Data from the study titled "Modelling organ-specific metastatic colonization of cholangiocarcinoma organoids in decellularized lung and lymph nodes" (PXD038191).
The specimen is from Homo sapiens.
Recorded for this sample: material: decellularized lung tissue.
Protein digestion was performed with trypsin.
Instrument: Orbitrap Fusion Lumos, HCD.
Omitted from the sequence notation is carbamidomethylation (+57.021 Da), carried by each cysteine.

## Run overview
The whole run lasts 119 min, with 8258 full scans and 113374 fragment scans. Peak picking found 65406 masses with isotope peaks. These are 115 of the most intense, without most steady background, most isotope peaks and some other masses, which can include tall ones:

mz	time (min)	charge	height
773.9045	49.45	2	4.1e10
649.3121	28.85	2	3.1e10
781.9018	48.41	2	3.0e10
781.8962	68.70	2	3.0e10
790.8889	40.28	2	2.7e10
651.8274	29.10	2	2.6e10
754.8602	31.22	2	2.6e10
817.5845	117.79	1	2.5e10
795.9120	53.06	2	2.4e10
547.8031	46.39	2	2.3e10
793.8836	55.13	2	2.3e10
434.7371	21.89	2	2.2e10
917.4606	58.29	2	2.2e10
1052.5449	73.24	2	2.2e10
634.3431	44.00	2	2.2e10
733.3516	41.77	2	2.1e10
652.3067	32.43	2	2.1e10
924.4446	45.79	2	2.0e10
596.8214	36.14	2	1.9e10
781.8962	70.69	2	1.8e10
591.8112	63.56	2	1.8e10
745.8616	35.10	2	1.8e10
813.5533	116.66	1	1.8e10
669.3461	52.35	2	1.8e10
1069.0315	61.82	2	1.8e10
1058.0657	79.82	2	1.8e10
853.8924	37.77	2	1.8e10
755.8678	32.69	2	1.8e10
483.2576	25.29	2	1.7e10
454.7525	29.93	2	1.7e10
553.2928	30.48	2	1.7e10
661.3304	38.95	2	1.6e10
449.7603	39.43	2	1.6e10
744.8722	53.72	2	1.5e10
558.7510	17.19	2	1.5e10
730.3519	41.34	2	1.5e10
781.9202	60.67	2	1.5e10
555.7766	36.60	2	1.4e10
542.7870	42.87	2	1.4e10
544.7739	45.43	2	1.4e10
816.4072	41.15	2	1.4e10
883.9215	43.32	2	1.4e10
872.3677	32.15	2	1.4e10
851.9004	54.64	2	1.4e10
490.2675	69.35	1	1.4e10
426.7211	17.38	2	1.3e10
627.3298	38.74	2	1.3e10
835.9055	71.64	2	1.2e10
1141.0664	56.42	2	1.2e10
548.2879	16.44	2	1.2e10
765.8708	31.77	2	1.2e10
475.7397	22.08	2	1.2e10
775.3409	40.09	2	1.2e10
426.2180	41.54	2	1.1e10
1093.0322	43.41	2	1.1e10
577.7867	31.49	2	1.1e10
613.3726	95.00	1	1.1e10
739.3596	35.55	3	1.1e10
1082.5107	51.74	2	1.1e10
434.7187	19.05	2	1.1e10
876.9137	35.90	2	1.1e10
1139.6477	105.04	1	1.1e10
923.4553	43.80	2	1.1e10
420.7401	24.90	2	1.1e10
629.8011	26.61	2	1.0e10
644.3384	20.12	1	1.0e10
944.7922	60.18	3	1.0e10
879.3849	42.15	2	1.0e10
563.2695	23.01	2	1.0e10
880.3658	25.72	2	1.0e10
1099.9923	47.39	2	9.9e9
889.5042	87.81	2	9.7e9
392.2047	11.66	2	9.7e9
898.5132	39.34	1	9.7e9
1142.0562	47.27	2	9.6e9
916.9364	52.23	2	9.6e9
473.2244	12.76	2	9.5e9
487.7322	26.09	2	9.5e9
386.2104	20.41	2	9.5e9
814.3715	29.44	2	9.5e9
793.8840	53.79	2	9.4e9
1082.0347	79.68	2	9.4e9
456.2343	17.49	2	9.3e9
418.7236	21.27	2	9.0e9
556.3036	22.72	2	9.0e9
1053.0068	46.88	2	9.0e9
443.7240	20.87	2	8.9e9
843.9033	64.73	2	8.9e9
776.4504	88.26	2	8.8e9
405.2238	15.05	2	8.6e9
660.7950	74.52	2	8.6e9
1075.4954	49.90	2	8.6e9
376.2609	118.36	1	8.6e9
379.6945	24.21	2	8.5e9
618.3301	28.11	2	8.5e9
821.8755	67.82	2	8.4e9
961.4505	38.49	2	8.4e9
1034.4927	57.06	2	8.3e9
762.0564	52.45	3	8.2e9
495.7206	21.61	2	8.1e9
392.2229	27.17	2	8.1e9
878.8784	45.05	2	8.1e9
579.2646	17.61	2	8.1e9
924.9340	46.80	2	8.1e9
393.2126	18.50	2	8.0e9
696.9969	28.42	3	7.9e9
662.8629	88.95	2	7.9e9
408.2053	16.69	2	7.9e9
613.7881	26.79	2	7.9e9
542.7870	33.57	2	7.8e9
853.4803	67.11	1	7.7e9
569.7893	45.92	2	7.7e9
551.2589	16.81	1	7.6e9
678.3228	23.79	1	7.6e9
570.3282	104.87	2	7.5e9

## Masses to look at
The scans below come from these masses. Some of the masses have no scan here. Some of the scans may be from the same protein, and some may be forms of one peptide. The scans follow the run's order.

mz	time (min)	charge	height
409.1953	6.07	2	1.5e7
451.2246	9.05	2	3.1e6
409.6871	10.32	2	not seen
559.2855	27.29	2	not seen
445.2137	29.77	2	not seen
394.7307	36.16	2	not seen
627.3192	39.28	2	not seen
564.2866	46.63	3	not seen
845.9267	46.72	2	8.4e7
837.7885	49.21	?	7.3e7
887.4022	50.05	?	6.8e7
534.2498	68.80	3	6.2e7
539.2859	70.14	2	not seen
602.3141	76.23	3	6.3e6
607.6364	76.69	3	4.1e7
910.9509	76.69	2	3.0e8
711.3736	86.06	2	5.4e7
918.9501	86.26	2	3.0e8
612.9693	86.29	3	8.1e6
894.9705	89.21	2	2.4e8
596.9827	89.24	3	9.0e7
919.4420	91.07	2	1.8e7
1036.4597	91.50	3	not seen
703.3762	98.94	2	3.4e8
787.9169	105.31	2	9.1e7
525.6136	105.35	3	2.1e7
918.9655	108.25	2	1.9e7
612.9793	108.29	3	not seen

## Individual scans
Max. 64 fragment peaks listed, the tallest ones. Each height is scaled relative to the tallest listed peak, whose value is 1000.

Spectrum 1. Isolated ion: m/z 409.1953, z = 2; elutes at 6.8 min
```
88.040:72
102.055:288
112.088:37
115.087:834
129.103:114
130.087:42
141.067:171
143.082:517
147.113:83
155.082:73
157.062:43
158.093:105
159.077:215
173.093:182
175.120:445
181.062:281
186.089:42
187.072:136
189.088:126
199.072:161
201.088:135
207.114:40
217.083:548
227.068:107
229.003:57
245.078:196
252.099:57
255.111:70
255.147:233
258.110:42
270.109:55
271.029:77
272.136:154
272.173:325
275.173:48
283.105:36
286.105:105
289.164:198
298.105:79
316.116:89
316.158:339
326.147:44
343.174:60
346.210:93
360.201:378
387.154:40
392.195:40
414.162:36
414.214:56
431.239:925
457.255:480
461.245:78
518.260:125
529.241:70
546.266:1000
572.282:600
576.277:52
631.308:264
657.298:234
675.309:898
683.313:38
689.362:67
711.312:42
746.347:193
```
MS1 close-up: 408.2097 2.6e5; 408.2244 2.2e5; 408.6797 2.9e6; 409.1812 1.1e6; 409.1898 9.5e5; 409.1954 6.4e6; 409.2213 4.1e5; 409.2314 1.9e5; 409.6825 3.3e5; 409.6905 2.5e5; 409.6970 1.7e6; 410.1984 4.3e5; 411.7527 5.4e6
Best hit: AAEDAANR (prob. 99%)
From: Laminin subunit alpha-3 (LAMA3, Q16787)
Peak identities: 88.040 is immonium D, 102.055 is immonium E, 112.088 is immonium R-NH3, 115.087 is a(2), 143.082 is b(2), 158.093 is y(1)-NH3, 159.077 is internal DA-CO, 173.093 is internal AE-CO, 175.120 is y(1), 186.089 is internal AN, 187.072 is internal DA, 201.088 is internal AE, 217.083 is internal ED-CO, 227.068 is internal ED-H2O, 245.078 is internal ED, 258.110 is internal DAA, 272.136 is y(2)-NH3, 289.164 is y(2), 298.105 is internal AED-H2O, 316.116 is internal AED, 343.174 is y(3)-NH3, 360.201 is y(3), 387.154 is b(4), 414.214 is y(4)-NH3, 431.239 is y(4), 529.241 is y(5)-NH3, 546.266 is y(5), 657.298 is y(6)-H2O, 675.309 is y(6), 746.347 is y(7)

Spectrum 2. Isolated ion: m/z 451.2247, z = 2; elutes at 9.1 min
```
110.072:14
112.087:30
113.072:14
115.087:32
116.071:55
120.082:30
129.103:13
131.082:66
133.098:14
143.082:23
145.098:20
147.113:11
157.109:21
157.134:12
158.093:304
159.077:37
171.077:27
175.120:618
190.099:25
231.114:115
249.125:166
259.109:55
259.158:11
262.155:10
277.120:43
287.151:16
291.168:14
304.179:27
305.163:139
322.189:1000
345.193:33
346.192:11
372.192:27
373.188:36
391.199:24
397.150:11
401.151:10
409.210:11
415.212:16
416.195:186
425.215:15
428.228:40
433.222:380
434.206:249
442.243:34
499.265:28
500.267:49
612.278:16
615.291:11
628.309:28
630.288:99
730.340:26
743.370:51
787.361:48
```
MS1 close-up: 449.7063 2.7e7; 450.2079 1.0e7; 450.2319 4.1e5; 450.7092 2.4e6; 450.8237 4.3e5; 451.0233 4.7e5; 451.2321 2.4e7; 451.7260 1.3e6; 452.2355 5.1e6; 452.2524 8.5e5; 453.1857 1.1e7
Best hit: SAISN[Deamidated]HGSK (prob. 65%)
From: Laminin subunit alpha-3 (LAMA3, Q16787), if the peptide is right
Peak identities: 110.072 is immonium H, 129.103 is y(1)-H2O, 131.082 is a(2), 147.113 is y(1), 159.077 is b(2), 291.168 is y(3), 372.192 is y(7)++, 428.228 is y(4), 612.278 is y(6)-H2O, 630.288 is y(6), 743.370 is y(7)

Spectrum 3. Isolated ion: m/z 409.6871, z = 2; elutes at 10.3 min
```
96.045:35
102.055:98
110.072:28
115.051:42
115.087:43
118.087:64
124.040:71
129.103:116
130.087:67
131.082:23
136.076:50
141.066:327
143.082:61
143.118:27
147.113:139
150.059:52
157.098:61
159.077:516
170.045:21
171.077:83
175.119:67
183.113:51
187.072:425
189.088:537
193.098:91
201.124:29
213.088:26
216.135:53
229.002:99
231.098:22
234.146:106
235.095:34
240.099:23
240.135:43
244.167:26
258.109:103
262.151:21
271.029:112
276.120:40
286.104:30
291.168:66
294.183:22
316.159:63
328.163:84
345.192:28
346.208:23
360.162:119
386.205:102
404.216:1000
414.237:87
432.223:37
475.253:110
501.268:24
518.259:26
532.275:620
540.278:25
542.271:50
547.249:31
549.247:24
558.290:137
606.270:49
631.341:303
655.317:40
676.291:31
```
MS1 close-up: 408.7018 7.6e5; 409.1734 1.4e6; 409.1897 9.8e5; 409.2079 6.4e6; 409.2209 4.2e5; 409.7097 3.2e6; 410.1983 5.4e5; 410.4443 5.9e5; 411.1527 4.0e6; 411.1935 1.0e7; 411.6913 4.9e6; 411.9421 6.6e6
Best hit: AAEDAAN[Deamidated]R (prob. 45%)
From: Laminin subunit alpha-3 (LAMA3, Q16787), if the peptide is right
Peak identities: 102.055 is immonium E, 115.087 is a(2), 143.082 is b(2), 175.119 is y(1), 432.223 is y(4), 547.249 is y(5), 676.291 is y(6)

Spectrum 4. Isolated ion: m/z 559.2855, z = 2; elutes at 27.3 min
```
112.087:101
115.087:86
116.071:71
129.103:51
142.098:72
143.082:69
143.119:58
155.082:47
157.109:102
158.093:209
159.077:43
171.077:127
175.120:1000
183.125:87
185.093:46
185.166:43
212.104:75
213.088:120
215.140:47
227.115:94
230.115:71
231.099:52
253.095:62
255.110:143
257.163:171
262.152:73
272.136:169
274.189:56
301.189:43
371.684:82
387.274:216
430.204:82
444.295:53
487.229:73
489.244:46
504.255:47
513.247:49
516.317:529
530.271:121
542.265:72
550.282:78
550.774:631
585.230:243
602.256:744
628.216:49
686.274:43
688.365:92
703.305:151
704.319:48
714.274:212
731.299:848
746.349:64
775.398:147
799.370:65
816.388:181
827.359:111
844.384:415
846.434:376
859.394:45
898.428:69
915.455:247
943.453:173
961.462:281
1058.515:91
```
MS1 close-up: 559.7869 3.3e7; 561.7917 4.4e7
Best hit: RN[Deamidated]ASGDELVR (prob. 99%)
From: Laminin subunit alpha-3 (LAMA3, Q16787)
Peak identities: 112.087 is immonium R-NH3, 157.109 is y(1)-H2O, 158.093 is y(1)-NH3, 159.077 is internal AS, 175.120 is y(1), 255.110 is b(2)-NH3, 257.163 is y(2)-NH3, 272.136 is b(2), 274.189 is y(2), 387.274 is y(3), 430.204 is b(4), 487.229 is b(5), 516.317 is y(4), 550.282 is precursor-H2O++, 550.774 is precursor-NH3++, 585.230 is b(6)-NH3, 602.256 is b(6), 688.365 is y(6), 703.305 is a(7), 714.274 is b(7)-NH3, 731.299 is b(7), 775.398 is y(7), 816.388 is a(8), 827.359 is b(8)-NH3, 844.384 is b(8), 846.434 is y(8), 915.455 is a(9), 943.453 is b(9), 961.462 is y(9)

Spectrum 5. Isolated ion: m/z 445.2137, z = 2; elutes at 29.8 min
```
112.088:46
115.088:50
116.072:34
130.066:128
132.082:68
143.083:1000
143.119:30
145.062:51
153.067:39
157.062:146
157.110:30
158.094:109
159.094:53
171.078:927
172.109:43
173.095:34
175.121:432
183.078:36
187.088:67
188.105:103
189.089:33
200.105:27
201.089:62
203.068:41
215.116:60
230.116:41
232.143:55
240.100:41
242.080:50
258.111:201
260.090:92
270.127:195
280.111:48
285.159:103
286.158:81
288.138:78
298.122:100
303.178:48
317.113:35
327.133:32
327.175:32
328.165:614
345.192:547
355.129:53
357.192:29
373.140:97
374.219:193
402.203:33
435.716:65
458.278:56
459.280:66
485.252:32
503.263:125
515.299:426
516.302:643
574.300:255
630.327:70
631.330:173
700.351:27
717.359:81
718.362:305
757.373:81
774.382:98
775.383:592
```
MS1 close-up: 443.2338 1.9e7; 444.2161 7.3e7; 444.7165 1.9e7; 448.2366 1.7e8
Best hit: EWAEAQR (prob. 99%)
From: Laminin subunit alpha-3 (LAMA3, Q16787)
Peak identities: 112.088 is immonium R-NH3, 157.110 is y(1)-H2O, 158.094 is y(1)-NH3, 159.094 is immonium W, 175.121 is y(1), 288.138 is a(2), 298.122 is b(2)-H2O, 303.178 is y(2), 357.192 is y(3)-NH3, 374.219 is y(3), 485.252 is y(4)-H2O, 503.263 is y(4), 574.300 is y(5)

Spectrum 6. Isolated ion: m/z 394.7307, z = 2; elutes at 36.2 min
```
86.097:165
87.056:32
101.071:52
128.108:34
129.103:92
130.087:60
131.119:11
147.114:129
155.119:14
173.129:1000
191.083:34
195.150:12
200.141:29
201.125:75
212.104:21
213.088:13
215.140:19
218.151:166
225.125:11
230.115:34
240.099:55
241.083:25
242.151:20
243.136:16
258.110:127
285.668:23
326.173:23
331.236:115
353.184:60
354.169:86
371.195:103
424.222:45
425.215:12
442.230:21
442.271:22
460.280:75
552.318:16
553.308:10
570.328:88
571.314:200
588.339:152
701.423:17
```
Best hit: SLQELAK (prob. 99%)
From: Laminin subunit alpha-3 (LAMA3, Q16787)
Peak identities: 86.097 is immonium L/I, 101.071 is immonium Q, 129.103 is y(1)-H2O, 130.087 is y(1)-NH3, 147.114 is y(1), 173.129 is a(2), 200.141 is y(2)-H2O, 201.125 is b(2), 215.140 is internal EL-CO, 218.151 is y(2), 225.125 is internal EL-H2O, 230.115 is internal QE-CO, 240.099 is internal QE-H2O, 242.151 is internal LQ, 243.136 is internal EL, 258.110 is internal QE, 285.668 is y(5)-H2O++, 331.236 is y(3), 353.184 is internal LQE-H2O, 371.195 is internal LQE, 442.230 is internal QELA, 442.271 is y(4)-H2O, 460.280 is y(4), 570.328 is y(5)-H2O, 571.314 is b(5), 588.339 is y(5), 701.423 is y(6)

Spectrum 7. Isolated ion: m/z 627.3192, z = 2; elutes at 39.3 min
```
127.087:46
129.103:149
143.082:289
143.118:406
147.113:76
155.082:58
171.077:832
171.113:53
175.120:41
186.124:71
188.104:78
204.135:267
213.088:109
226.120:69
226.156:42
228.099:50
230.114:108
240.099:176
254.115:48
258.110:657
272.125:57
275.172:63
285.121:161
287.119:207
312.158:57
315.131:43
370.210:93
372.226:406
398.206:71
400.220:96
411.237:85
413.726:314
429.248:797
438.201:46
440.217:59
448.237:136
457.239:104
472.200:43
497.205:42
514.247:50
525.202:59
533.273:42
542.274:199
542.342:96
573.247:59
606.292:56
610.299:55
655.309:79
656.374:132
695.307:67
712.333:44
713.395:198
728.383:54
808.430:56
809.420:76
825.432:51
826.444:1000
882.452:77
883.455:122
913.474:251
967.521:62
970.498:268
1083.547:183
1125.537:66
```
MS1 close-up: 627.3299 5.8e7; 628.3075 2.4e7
Best hit: KPDVQLTGQHM (prob. 65%)
From: Laminin subunit alpha-3 (LAMA3, Q16787), if the peptide is right
Peak identities: 226.156 is b(2), 287.119 is y(2), 411.237 is b(8)-H2O++, 457.239 is y(8)++, 472.200 is y(4), 573.247 is y(5), 913.474 is y(8), 967.521 is b(9), 1125.537 is y(10)

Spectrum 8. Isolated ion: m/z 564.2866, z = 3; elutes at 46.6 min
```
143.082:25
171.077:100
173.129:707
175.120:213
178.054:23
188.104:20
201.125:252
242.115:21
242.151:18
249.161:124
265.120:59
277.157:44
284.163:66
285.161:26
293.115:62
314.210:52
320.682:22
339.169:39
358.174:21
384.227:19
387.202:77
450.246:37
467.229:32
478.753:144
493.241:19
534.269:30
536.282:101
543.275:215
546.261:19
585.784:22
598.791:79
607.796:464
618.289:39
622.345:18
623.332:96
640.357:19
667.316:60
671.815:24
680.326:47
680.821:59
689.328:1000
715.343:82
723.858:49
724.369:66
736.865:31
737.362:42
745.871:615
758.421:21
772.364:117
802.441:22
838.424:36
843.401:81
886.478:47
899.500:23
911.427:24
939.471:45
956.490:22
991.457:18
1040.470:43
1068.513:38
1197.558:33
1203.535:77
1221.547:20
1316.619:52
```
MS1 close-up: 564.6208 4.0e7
Best hit: SIIYEETNTPRPDR (prob. 99%)
From: Laminin subunit alpha-3 (LAMA3, Q16787)
Peak identities: 173.129 is a(2), 175.120 is y(1), 201.125 is b(2), 249.161 is internal IY-CO, 265.120 is internal YE-CO, 277.157 is internal IY, 293.115 is internal YE, 314.210 is b(3), 320.682 is y(5)++, 387.202 is y(3), 478.753 is y(8)++, 534.269 is y(9)-H2O++, 543.275 is y(9)++, 598.791 is y(10)-H2O++, 607.796 is y(10)++, 622.345 is y(5)-H2O, 623.332 is y(5)-NH3, 640.357 is y(5), 680.326 is y(11)-H2O++, 680.821 is y(11)-NH3++, 689.328 is y(11)++, 736.865 is y(12)-H2O++, 737.362 is y(12)-NH3++, 745.871 is y(12)++, 838.424 is y(7)-NH3, 939.471 is y(8)-NH3, 956.490 is y(8), 1068.513 is y(9)-NH3, 1197.558 is y(10)-NH3

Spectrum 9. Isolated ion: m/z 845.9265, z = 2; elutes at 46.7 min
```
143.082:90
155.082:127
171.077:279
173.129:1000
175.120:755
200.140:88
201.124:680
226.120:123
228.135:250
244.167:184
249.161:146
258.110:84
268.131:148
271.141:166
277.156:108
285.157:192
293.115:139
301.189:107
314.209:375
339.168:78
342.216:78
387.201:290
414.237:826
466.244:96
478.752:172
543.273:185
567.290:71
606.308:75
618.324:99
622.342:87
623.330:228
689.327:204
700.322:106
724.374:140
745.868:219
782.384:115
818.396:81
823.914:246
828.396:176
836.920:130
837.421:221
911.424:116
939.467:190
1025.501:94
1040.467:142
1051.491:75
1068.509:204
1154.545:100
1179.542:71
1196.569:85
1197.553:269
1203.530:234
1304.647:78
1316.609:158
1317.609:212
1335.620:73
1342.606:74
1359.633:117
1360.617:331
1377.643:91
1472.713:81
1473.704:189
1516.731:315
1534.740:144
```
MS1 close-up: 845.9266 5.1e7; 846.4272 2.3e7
The same neutral mass as scan 8, in a different charge state and at about the same time. The peaks in common include that scan's b(2), b(3), y(1), y(3), y(8)++, y(9)++, y(11)++ and y(12)++.
Best hit: SIIYEETNTPRPDR (prob. 99%)
From: Laminin subunit alpha-3 (LAMA3, Q16787)
Peak identities: 173.129 is a(2), 175.120 is y(1), 201.124 is b(2), 249.161 is internal IY-CO, 277.156 is internal IY, 293.115 is internal YE, 314.209 is b(3), 387.201 is y(3), 466.244 is internal PRPD, 478.752 is y(8)++, 543.273 is y(9)++, 622.342 is y(5)-H2O, 623.330 is y(5)-NH3, 689.327 is y(11)++, 724.374 is y(6)-NH3, 745.868 is y(12)++, 818.396 is b(7)-H2O, 836.920 is precursor-H2O++, 837.421 is precursor-NH3++, 939.467 is y(8)-NH3, 1051.491 is b(9), 1068.509 is y(9)-NH3, 1196.569 is y(10)-H2O, 1197.553 is y(10)-NH3, 1304.647 is b(11), 1359.633 is y(11)-H2O, 1360.617 is y(11)-NH3, 1377.643 is y(11), 1472.713 is y(12)-H2O, 1473.704 is y(12)-NH3, 1516.731 is b(13)

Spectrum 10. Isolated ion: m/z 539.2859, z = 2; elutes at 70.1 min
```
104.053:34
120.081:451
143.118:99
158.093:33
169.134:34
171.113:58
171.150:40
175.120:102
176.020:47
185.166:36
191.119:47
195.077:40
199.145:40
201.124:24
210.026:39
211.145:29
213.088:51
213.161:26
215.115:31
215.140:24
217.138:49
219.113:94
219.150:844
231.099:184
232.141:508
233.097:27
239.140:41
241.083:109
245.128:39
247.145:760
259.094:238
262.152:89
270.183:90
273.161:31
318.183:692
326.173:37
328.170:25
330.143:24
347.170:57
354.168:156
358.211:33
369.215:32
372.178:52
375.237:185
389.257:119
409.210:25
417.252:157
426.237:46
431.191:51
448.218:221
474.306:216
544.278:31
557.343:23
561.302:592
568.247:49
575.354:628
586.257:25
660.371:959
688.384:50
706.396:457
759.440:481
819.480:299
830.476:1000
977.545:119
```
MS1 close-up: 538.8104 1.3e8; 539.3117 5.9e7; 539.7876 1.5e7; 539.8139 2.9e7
Best hit: EELMTVLSR (prob. 99%)
From: Laminin subunit alpha-3 (LAMA3, Q16787)
Peak identities: 104.053 is immonium M, 158.093 is y(1)-NH3, 175.120 is y(1), 231.099 is a(2), 241.083 is b(2)-H2O, 245.128 is y(2)-NH3, 259.094 is b(2), 262.152 is y(2), 354.168 is b(3)-H2O, 358.211 is y(3)-NH3, 372.178 is b(3), 375.237 is y(3), 474.306 is y(4), 557.343 is y(5)-H2O, 575.354 is y(5), 586.257 is b(5)-H2O, 688.384 is y(6)-H2O, 706.396 is y(6), 819.480 is y(7)
Probable second peptide in the scan: VFAVVITDGR (2+, m/z 538.81): 232.141 is y(2), 247.145 is b(2), 318.183 is b(3), 347.170 is y(3), 417.252 is b(4), 448.218 is y(4), 561.302 is y(5), 660.371 is y(6), 759.440 is y(7), 830.476 is y(8), 977.545 is y(9)

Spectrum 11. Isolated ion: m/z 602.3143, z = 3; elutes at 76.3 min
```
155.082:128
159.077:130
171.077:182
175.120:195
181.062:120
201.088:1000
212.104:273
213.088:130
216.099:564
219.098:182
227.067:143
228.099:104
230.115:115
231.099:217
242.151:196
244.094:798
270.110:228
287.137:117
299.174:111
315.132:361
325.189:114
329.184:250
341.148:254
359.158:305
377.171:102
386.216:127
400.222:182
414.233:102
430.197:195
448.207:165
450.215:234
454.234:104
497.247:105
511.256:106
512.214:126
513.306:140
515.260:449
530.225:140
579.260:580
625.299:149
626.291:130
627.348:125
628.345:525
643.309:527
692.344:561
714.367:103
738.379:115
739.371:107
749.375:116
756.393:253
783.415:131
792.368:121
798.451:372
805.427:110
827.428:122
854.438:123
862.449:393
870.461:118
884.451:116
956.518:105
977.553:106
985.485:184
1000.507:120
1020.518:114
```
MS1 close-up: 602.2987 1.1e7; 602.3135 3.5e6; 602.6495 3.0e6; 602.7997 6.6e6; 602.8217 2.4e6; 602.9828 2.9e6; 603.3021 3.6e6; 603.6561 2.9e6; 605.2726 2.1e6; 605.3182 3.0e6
Best hit: SQLQGLSASAGLLEQM[Oxidation]R (prob. 99%)
From: Laminin subunit alpha-3 (LAMA3, Q16787)
Peak identities: 175.120 is y(1), 212.104 is internal ASA-H2O, 216.099 is b(2), 230.115 is internal ASA, 242.151 is internal AGL, 287.137 is internal ASAG, 299.174 is internal LQG, 329.184 is b(3), 386.216 is y(3)-CH4SO, 450.215 is y(3), 515.260 is y(4)-CH4SO, 579.260 is y(4), 627.348 is b(6), 628.345 is y(5)-CH4SO, 692.344 is y(5), 798.451 is y(7)-CH4SO, 805.427 is y(6), 854.438 is b(9)-H2O, 862.449 is y(7), 956.518 is y(9)-CH4SO, 1000.507 is b(11), 1020.518 is y(9)

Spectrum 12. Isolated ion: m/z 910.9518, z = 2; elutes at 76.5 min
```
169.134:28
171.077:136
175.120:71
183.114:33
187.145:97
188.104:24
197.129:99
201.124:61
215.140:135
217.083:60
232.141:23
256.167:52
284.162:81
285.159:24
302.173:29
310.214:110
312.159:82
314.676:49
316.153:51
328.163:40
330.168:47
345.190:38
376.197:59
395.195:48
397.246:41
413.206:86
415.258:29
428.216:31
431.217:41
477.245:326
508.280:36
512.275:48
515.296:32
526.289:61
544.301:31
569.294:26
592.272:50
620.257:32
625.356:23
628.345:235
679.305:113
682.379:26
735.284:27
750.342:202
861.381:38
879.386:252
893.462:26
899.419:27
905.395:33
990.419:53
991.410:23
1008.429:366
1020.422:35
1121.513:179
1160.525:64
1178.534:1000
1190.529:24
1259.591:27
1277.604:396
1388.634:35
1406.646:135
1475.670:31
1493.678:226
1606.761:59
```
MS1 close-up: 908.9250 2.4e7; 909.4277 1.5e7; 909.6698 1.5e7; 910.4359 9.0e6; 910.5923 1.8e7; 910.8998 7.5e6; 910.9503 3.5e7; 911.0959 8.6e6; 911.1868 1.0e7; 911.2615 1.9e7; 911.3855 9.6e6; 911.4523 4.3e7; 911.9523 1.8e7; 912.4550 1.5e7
Best hit: LTLSEVGLEEASDTGSGR (prob. 99%)
From: Laminin subunit alpha-3 (LAMA3, Q16787)
Peak identities: 175.120 is y(1), 183.114 is internal LS-H2O, 187.145 is a(2), 197.129 is b(2)-H2O, 201.124 is internal LS, 215.140 is b(2), 217.083 is internal SE, 232.141 is y(2), 284.162 is internal TLS-H2O, 302.173 is internal TLS, 310.214 is b(3)-H2O, 312.159 is internal LSE-H2O, 316.153 is internal SEV, 330.168 is internal LSE, 376.197 is y(4), 397.246 is b(4)-H2O, 415.258 is b(4), 431.217 is internal TLSE, 477.245 is y(5), 526.289 is b(5)-H2O, 544.301 is b(5), 592.272 is y(6), 625.356 is b(6)-H2O, 679.305 is y(7), 682.379 is b(7)-H2O, 750.342 is y(8), 861.381 is y(9)-H2O, 879.386 is y(9), 990.419 is y(10)-H2O, 991.410 is y(10)-NH3, 1008.429 is y(10), 1121.513 is y(11), 1160.525 is y(12)-H2O, 1178.534 is y(12), 1259.591 is y(13)-H2O, 1277.604 is y(13), 1388.634 is y(14)-H2O, 1406.646 is y(14), 1475.670 is y(15)-H2O, 1493.678 is y(15), 1606.761 is y(16)

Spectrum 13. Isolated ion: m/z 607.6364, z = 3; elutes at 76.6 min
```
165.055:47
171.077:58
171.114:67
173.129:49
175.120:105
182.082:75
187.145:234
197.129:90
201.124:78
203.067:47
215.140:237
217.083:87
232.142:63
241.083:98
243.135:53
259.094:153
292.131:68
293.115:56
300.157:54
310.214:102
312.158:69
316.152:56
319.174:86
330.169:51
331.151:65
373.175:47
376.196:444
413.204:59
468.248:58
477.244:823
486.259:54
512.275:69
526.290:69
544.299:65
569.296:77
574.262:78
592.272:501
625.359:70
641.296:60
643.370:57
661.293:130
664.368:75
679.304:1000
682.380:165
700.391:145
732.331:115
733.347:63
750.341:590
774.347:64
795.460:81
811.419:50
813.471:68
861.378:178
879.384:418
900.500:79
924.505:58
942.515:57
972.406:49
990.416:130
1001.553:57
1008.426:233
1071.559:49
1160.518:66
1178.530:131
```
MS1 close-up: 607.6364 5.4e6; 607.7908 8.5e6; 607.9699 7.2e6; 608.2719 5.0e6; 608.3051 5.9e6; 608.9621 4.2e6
Same neutral mass as scan 12, at another charge and at about the same time. Recurring here: scan 12's y(4), y(5), y(6), y(7), y(8), y(9), y(10) and y(12).
Best hit: LTLSEVGLEEASDTGSGR (prob. 99%)
From: Laminin subunit alpha-3 (LAMA3, Q16787)
Peak identities: 171.114 is internal GL, 173.129 is internal LS-CO, 175.120 is y(1), 187.145 is a(2), 197.129 is b(2)-H2O, 201.124 is internal LS, 203.067 is internal SD, 215.140 is b(2), 217.083 is internal SE, 232.142 is y(2), 241.083 is internal EE-H2O, 243.135 is internal LE, 259.094 is internal EE, 300.157 is internal GLE, 310.214 is b(3)-H2O, 312.158 is internal LSE-H2O, 316.152 is internal SEV, 319.174 is y(3), 330.169 is internal LSE, 331.151 is y(7)-H2O++, 373.175 is internal SEVG, 376.196 is y(4), 477.244 is y(5), 526.290 is b(5)-H2O, 544.299 is b(5), 574.262 is y(6)-H2O, 592.272 is y(6), 625.359 is b(6)-H2O, 643.370 is b(6), 661.293 is y(7)-H2O, 679.304 is y(7), 682.380 is b(7)-H2O, 700.391 is b(7), 732.331 is y(8)-H2O, 750.341 is y(8), 795.460 is b(8)-H2O, 813.471 is b(8), 861.378 is y(9)-H2O, 879.384 is y(9), 924.505 is b(9)-H2O, 942.515 is b(9), 990.416 is y(10)-H2O, 1008.426 is y(10), 1071.559 is b(10), 1160.518 is y(12)-H2O, 1178.530 is y(12)

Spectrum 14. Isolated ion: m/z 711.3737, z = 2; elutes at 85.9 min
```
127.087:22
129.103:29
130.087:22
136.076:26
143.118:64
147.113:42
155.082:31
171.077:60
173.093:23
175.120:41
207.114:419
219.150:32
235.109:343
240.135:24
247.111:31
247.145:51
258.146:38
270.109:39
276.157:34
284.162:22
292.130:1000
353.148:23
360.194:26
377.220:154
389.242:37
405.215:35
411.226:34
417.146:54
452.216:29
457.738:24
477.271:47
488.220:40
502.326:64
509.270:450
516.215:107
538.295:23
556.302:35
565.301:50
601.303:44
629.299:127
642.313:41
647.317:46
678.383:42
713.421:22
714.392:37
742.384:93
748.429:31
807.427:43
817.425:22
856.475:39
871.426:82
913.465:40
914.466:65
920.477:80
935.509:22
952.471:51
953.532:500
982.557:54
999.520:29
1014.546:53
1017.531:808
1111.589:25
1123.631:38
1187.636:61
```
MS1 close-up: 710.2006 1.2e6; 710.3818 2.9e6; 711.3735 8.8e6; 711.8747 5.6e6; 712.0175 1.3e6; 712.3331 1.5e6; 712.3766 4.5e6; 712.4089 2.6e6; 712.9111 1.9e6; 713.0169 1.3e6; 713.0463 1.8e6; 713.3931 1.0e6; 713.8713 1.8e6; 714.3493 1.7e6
Best hit: SFGLPGDM[Oxidation]VLLEK (prob. 99%)
From: Laminin subunit alpha-3 (LAMA3, Q16787)
Peak identities: 127.087 is internal PG-CO, 129.103 is y(1)-H2O, 130.087 is y(1)-NH3, 147.113 is y(1), 155.082 is internal PG, 207.114 is a(2), 235.109 is b(2), 247.111 is internal M[Oxidation]V, 258.146 is y(2)-H2O, 270.109 is internal PGD, 276.157 is y(2), 292.130 is b(3), 360.194 is internal M[Oxidation]VL, 377.220 is a(4), 389.242 is y(3), 405.215 is b(4), 417.146 is internal PGDM[Oxidation], 477.271 is y(9)-CH4SO++, 502.326 is y(4), 509.270 is y(9)++, 516.215 is internal PGDM[Oxidation]V, 629.299 is internal PGDM[Oxidation]VL, 748.429 is y(6), 856.475 is y(8)-CH4SO, 920.477 is y(8), 953.532 is y(9)-CH4SO, 999.520 is y(9)-H2O, 1017.531 is y(9), 1187.636 is y(11)

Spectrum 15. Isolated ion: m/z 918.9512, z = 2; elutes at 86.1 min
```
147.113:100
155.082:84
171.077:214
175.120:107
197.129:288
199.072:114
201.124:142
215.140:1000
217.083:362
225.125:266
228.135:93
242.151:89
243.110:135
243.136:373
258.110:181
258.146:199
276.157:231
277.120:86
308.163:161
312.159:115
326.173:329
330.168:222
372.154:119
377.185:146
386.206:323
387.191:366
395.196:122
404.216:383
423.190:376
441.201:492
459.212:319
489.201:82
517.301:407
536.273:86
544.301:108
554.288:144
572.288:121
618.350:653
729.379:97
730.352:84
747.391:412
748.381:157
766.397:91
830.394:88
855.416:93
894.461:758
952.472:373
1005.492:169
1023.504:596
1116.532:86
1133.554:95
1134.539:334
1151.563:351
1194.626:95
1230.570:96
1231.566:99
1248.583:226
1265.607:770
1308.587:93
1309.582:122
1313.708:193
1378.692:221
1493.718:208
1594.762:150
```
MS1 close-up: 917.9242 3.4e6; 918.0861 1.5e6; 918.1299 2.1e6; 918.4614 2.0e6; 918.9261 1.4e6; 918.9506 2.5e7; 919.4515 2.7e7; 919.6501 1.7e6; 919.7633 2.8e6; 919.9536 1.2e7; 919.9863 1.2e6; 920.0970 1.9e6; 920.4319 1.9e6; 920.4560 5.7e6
Best hit: ELTDLNQEFETLQEK (prob. 99%)
From: Laminin subunit alpha-3 (LAMA3, Q16787)
Peak identities: 147.113 is y(1), 199.072 is internal TD-H2O, 215.140 is a(2), 217.083 is internal TD, 225.125 is b(2)-H2O, 228.135 is internal LN, 242.151 is internal LQ, 243.110 is internal NQ, 243.136 is b(2), 258.110 is internal QE, 258.146 is y(2)-H2O, 276.157 is y(2), 277.120 is internal EF, 312.159 is internal LTD-H2O, 326.173 is b(3)-H2O, 330.168 is internal LTD, 372.154 is internal NQE, 386.206 is y(3)-H2O, 387.191 is y(3)-NH3, 404.216 is y(3), 441.201 is b(4)-H2O, 459.212 is b(4), 517.301 is y(4), 554.288 is b(5)-H2O, 618.350 is y(5), 729.379 is y(6)-H2O, 747.391 is y(6), 894.461 is y(7), 1005.492 is y(8)-H2O, 1023.504 is y(8), 1133.554 is y(9)-H2O, 1134.539 is y(9)-NH3, 1151.563 is y(9), 1248.583 is y(10)-NH3, 1265.607 is y(10), 1378.692 is y(11), 1493.718 is y(12), 1594.762 is y(13)

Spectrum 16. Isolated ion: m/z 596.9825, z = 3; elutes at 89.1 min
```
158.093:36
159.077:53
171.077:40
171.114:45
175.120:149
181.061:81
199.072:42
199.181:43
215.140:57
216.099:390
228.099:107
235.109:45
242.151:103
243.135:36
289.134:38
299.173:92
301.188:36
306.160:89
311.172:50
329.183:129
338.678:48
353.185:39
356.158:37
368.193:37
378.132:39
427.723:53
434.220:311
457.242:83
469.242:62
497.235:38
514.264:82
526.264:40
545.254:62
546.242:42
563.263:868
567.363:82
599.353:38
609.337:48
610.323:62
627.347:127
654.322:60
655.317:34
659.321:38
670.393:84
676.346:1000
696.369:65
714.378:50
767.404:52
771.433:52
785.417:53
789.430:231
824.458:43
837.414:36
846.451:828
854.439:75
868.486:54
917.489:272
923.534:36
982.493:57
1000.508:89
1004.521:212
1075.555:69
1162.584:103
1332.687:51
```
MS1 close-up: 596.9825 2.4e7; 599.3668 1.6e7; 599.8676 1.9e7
Relative to scan 11, this peptide measures about 16.00 Da lighter. Shared peaks include scan 11's b(2), b(3), b(6), b(11) and y(1). Moved by the same mass: scan 11's y(3) to 434.220, y(4) to 563.263, y(5) to 676.346, y(6) to 789.430, y(7) to 846.451.
Best hit: SQLQGLSASAGLLEQMR (prob. 99%)
From: Laminin subunit alpha-3 (LAMA3, Q16787)
Peak identities: 158.093 is y(1)-NH3, 159.077 is internal SA, 171.114 is internal GL, 175.120 is y(1), 199.072 is b(2)-NH3, 215.140 is internal LE-CO, 216.099 is b(2), 242.151 is internal QL, 243.135 is internal LE, 289.134 is y(2)-NH3, 299.173 is internal LQG, 301.188 is a(3), 306.160 is y(2), 311.172 is b(3)-H2O, 329.183 is b(3), 338.678 is y(5)++, 434.220 is y(3), 457.242 is b(4), 497.235 is b(5)-NH3, 514.264 is b(5), 545.254 is y(4)-H2O, 563.263 is y(4), 599.353 is a(6), 609.337 is b(6)-H2O, 610.323 is b(6)-NH3, 627.347 is b(6), 659.321 is y(5)-NH3, 676.346 is y(5), 696.369 is b(7)-H2O, 714.378 is b(7), 767.404 is b(8)-H2O, 785.417 is b(8), 789.430 is y(6), 846.451 is y(7), 854.439 is b(9)-H2O, 917.489 is y(8), 982.493 is b(11)-H2O, 1000.508 is b(11), 1004.521 is y(9), 1075.555 is y(10), 1162.584 is y(11), 1332.687 is y(13)

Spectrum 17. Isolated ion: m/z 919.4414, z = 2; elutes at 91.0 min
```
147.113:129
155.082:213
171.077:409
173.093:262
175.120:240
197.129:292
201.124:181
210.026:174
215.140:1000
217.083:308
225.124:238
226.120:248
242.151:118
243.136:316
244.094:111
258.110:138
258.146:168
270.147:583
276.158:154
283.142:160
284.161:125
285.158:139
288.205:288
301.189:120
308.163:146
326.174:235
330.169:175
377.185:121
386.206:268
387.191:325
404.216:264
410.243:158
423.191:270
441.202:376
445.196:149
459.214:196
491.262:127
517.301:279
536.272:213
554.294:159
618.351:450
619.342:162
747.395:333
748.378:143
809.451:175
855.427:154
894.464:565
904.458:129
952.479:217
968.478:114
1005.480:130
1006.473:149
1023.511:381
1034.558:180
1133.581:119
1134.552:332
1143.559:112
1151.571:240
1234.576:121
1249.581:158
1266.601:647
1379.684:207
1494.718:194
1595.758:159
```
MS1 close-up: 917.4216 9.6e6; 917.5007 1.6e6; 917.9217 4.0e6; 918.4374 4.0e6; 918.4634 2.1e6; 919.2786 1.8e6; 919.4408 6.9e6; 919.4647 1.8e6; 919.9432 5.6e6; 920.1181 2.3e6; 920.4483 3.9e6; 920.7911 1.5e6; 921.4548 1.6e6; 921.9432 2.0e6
Relative to scan 15, this peptide measures about 0.98 Da heavier. Recurring here: scan 15's y(2), y(3), y(4), y(5), y(6), y(7), y(8) and y(9). Moved by the same mass: that scan's y(10) to 1266.601, y(11) to 1379.684, y(12) to 1494.718, y(13) to 1595.758.
Best hit: ELTDLN[Deamidated]QEFETLQEK (prob. 98%)
From: Laminin subunit alpha-3 (LAMA3, Q16787)
Peak identities: 147.113 is y(1), 215.140 is a(2), 217.083 is internal TD, 225.124 is b(2)-H2O, 242.151 is internal LQ, 243.136 is b(2), 244.094 is internal N[Deamidated]Q, 258.110 is internal QE, 258.146 is y(2)-H2O, 276.158 is y(2), 326.174 is b(3)-H2O, 330.169 is internal LTD, 386.206 is y(3)-H2O, 387.191 is y(3)-NH3, 404.216 is y(3), 441.202 is b(4)-H2O, 445.196 is internal TDLN[Deamidated], 459.214 is b(4), 517.301 is y(4), 554.294 is b(5)-H2O, 618.351 is y(5), 747.395 is y(6), 894.464 is y(7), 1006.473 is y(8)-NH3, 1023.511 is y(8), 1134.552 is y(9)-NH3, 1151.571 is y(9), 1249.581 is y(10)-NH3, 1266.601 is y(10), 1379.684 is y(11), 1494.718 is y(12), 1595.758 is y(13)

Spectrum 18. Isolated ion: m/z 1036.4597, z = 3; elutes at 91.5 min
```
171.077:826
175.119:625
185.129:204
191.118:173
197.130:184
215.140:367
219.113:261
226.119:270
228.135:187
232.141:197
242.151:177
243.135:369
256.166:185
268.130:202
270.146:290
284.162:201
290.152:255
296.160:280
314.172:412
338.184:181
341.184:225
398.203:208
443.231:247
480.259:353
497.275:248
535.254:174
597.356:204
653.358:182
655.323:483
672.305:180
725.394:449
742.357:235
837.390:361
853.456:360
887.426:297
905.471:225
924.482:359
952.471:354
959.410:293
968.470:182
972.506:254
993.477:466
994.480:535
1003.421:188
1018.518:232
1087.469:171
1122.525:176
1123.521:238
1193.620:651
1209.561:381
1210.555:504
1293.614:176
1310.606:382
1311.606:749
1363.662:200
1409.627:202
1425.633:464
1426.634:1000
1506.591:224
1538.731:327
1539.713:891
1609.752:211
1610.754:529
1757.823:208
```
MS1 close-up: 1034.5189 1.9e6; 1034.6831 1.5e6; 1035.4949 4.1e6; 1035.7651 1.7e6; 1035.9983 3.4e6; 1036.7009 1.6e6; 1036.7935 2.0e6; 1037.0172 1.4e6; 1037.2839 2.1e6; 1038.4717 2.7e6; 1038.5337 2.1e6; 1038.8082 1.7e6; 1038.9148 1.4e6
Best hit: IALAVEICACPPAYAGDSCQGCSPGYYR at M+1 (prob. 90%)
From: Laminin subunit alpha-3 (LAMA3, Q16787)
Peak identities: 175.119 is y(1), 185.129 is b(2), 338.184 is y(2), 597.356 is b(6), 655.323 is y(5), 742.357 is y(6), 959.410 is y(8), 1003.421 is y(18)++, 1087.469 is y(9), 1506.591 is y(13)

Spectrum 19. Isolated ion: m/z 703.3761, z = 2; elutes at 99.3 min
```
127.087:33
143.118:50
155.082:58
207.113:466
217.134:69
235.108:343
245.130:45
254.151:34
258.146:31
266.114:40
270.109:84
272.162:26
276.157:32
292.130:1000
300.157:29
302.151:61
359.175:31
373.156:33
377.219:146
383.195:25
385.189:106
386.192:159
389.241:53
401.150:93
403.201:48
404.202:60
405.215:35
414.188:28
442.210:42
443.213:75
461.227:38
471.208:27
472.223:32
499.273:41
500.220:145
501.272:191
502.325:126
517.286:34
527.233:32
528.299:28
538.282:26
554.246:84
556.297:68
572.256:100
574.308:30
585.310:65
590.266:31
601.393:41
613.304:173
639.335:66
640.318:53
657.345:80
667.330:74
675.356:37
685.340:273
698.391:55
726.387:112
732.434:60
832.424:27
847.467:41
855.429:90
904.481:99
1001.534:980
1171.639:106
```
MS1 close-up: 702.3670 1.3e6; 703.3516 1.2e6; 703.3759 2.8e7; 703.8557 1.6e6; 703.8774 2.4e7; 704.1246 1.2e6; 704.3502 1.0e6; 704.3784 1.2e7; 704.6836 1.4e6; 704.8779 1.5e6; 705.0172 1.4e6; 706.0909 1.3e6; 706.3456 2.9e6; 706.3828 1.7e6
Relative to scan 14, this peptide measures about 16.00 Da lighter. The peaks in common include scan 14's b(2), b(3), b(4), y(2), y(3) and y(4). Shifted by that mass, divided by the ion's charge: that scan's y(6) to 732.434, y(8) to 904.481, y(9) to 1001.534, y(9)++ to 501.272, y(11) to 1171.639.
Best hit: SFGLPGDMVLLEK (prob. 99%)
From: Laminin subunit alpha-3 (LAMA3, Q16787)
Peak identities: 127.087 is internal PG-CO, 155.082 is internal PG, 207.113 is a(2), 235.108 is b(2), 258.146 is y(2)-H2O, 270.109 is internal PGD, 276.157 is y(2), 292.130 is b(3), 377.219 is a(4), 383.195 is internal LPGD, 389.241 is y(3), 401.150 is internal PGDM, 405.215 is b(4), 500.220 is internal PGDMV, 501.272 is y(9)++, 502.325 is y(4), 601.393 is y(5), 613.304 is internal PGDMVL, 732.434 is y(6), 847.467 is y(7), 904.481 is y(8), 1001.534 is y(9), 1171.639 is y(11)

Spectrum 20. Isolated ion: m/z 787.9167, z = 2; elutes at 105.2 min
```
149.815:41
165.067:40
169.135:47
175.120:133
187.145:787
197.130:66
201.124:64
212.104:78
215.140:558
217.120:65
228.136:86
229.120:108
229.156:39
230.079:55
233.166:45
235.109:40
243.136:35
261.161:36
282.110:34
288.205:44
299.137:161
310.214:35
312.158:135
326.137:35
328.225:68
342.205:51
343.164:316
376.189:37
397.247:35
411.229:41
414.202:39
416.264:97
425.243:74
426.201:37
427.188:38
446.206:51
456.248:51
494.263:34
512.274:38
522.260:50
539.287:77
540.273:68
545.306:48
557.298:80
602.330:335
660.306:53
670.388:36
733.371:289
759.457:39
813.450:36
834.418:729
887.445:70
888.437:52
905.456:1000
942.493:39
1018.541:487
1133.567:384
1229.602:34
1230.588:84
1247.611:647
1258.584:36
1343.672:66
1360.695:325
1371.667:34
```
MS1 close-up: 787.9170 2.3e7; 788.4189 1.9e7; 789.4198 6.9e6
Best hit: TLLNDLATMGEQLR (prob. 99%)
From: Laminin subunit alpha-3 (LAMA3, Q16787)
Peak identities: 175.120 is y(1), 187.145 is a(2), 197.130 is b(2)-H2O, 201.124 is internal DL-CO, 215.140 is b(2), 228.136 is internal LN, 229.120 is internal DL, 230.079 is internal ND, 288.205 is y(2), 310.214 is b(3)-H2O, 328.225 is b(3), 343.164 is internal LND, 414.202 is internal NDLA, 416.264 is y(3), 425.243 is b(4)-NH3, 456.248 is internal LLND, 539.287 is b(5)-H2O, 540.273 is b(5)-NH3, 545.306 is y(4), 557.298 is b(5), 602.330 is y(5), 733.371 is y(6), 834.418 is y(7), 887.445 is y(8)-H2O, 888.437 is y(8)-NH3, 905.456 is y(8), 1018.541 is y(9), 1133.567 is y(10), 1229.602 is y(11)-H2O, 1230.588 is y(11)-NH3, 1247.611 is y(11), 1343.672 is y(12)-NH3, 1360.695 is y(12)

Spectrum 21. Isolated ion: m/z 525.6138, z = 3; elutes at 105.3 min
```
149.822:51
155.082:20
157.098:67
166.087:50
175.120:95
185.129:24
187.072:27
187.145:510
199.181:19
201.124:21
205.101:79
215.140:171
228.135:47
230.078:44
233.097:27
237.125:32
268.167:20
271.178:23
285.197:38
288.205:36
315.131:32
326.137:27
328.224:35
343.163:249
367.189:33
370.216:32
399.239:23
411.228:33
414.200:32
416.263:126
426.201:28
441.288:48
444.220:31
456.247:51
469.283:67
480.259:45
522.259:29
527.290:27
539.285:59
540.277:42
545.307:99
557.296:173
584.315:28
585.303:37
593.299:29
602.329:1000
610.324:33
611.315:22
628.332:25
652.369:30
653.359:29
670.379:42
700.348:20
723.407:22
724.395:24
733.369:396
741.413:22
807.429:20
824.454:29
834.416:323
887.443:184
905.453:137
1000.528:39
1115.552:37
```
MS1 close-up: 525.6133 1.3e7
The same neutral mass as scan 20, in a different charge state and at about the same time. Recurring here: that scan's y(1), y(2), y(3), y(4), y(5), y(6), y(7) and y(8).
Best hit: TLLNDLATMGEQLR (prob. 99%)
From: Laminin subunit alpha-3 (LAMA3, Q16787)
Peak identities: 175.120 is y(1), 185.129 is internal LA, 187.072 is internal GE, 187.145 is a(2), 205.101 is internal TM-CO, 215.140 is b(2), 228.135 is internal LN, 230.078 is internal ND, 233.097 is internal TM, 271.178 is y(2)-NH3, 288.205 is y(2), 315.131 is internal GEQ, 328.224 is b(3), 343.163 is internal LND, 367.189 is y(6)++, 399.239 is y(3)-NH3, 414.200 is internal NDLA, 416.263 is y(3), 456.247 is internal LLND, 527.290 is y(4)-H2O, 539.285 is b(5)-H2O, 545.307 is y(4), 557.296 is b(5), 584.315 is y(5)-H2O, 585.303 is y(5)-NH3, 602.329 is y(5), 652.369 is b(6)-H2O, 653.359 is b(6)-NH3, 670.379 is b(6), 723.407 is b(7)-H2O, 724.395 is b(7)-NH3, 733.369 is y(6), 741.413 is b(7), 824.454 is b(8)-H2O, 834.416 is y(7), 887.443 is y(8)-H2O, 905.453 is y(8), 1000.528 is y(9)-H2O, 1115.552 is y(10)-H2O

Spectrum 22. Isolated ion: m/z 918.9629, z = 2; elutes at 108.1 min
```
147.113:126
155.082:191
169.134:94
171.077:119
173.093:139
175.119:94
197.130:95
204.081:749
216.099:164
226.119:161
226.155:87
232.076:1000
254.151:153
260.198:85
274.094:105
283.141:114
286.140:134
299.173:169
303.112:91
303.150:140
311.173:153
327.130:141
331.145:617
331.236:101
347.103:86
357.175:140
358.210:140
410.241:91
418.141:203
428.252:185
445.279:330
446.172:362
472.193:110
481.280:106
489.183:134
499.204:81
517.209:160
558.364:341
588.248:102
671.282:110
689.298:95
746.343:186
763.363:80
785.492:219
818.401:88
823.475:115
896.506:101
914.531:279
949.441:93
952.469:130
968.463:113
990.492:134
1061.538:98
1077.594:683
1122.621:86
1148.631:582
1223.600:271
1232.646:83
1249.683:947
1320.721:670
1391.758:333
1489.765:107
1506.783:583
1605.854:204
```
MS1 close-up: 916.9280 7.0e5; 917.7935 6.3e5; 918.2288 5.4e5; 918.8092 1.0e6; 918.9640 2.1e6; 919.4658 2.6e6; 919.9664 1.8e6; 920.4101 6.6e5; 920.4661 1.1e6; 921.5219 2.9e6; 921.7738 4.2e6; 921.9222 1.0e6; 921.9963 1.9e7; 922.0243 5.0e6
Best hit: CAVDAATAYENILNAIK (prob. 99%)
From: Laminin subunit alpha-3 (LAMA3, Q16787)
Peak identities: 147.113 is y(1), 155.082 is internal AT-H2O, 173.093 is internal AT, 204.081 is a(2), 232.076 is b(2), 260.198 is y(2), 286.140 is internal AVD, 299.173 is internal LNA, 303.150 is a(3), 331.145 is b(3), 331.236 is y(3), 357.175 is internal ENI, 428.252 is y(4)-NH3, 445.279 is y(4), 446.172 is b(4), 499.204 is b(5)-H2O, 517.209 is b(5), 558.364 is y(5), 588.248 is b(6), 671.282 is b(7)-H2O, 689.298 is b(7), 785.492 is y(7), 914.531 is y(8), 1077.594 is y(9), 1148.631 is y(10), 1232.646 is y(11)-NH3, 1249.683 is y(11), 1320.721 is y(12), 1391.758 is y(13), 1489.765 is y(14)-NH3, 1506.783 is y(14), 1605.854 is y(15)

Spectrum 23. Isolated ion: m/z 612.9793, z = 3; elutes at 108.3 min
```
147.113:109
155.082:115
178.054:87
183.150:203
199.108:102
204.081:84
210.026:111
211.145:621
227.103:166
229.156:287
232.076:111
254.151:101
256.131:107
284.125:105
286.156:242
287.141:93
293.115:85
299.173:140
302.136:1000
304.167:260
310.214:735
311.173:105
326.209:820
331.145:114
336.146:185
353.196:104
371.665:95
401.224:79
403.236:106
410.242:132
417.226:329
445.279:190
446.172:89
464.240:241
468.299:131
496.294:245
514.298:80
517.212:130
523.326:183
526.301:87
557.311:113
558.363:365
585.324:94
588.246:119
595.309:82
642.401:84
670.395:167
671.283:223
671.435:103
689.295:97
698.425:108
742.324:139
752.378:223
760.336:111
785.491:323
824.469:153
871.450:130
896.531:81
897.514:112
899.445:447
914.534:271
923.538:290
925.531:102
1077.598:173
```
The same neutral mass as scan 22, in a different charge state and at about the same time. The peaks in common include that scan's b(6), b(7), y(1), y(4), y(5), y(7), y(8) and y(9).
Best hit: CAVDAATAYENILNAIK (prob. 99%)
From: Laminin subunit alpha-3 (LAMA3, Q16787)
Peak identities: 147.113 is y(1), 204.081 is a(2), 232.076 is b(2), 299.173 is internal LNA, 331.145 is b(3), 445.279 is y(4), 446.172 is b(4), 517.212 is b(5), 558.363 is y(5), 588.246 is b(6), 671.283 is b(7)-H2O, 689.295 is b(7), 742.324 is b(8)-H2O, 760.336 is b(8), 785.491 is y(7), 896.531 is y(8)-H2O, 897.514 is y(8)-NH3, 914.534 is y(8), 1077.598 is y(9)

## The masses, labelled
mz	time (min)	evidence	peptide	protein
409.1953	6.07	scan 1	AAEDAANR	LAMA3
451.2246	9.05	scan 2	SAISN[Deamidated]HGSK (uncertain)	LAMA3, if the peptide is right
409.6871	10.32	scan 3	AAEDAAN[Deamidated]R (only a guess)	LAMA3, if the peptide is right
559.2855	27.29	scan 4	RN[Deamidated]ASGDELVR	LAMA3
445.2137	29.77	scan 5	EWAEAQR	LAMA3
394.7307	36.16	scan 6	SLQELAK	LAMA3
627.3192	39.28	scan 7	KPDVQLTGQHM (uncertain)	LAMA3, if the peptide is right
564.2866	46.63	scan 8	SIIYEETNTPRPDR	LAMA3
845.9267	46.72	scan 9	SIIYEETNTPRPDR	LAMA3
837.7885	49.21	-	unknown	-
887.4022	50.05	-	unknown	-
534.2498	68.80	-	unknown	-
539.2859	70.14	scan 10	EELMTVLSR	LAMA3
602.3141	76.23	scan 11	SQLQGLSASAGLLEQM[Oxidation]R	LAMA3
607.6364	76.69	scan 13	LTLSEVGLEEASDTGSGR	LAMA3
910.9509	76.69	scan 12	LTLSEVGLEEASDTGSGR	LAMA3
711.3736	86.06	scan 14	SFGLPGDM[Oxidation]VLLEK	LAMA3
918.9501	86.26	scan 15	ELTDLNQEFETLQEK	LAMA3
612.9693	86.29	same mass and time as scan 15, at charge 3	ELTDLNQEFETLQEK	LAMA3
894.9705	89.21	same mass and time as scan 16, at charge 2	SQLQGLSASAGLLEQMR	LAMA3
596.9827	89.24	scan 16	SQLQGLSASAGLLEQMR	LAMA3
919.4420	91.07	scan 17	ELTDLN[Deamidated]QEFETLQEK	LAMA3
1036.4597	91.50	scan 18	IALAVEICACPPAYAGDSCQGCSPGYYR at M+1	LAMA3
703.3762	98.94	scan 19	SFGLPGDMVLLEK	LAMA3
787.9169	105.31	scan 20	TLLNDLATMGEQLR	LAMA3
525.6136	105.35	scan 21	TLLNDLATMGEQLR	LAMA3
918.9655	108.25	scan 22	CAVDAATAYENILNAIK	LAMA3
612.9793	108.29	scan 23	CAVDAATAYENILNAIK	LAMA3

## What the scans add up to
- Scans 1, 4, 5, 6, 8, 9, 10, 11, 12, 13, 14, 15, 16, 17, 18, 19, 20, 21, 22 and 23: 13 peptides of Laminin subunit alpha-3 (LAMA3, Q16787). These scans cover residues 1542-1554, 1566-1579, 1604-1612, 1629-1674, 1828-1841, 1845-1861, 1894-1908, 1969-1975, 2148-2154 and 2161-2195 of its 3333 residues. Scans 2, 3 and 7 may belong here too.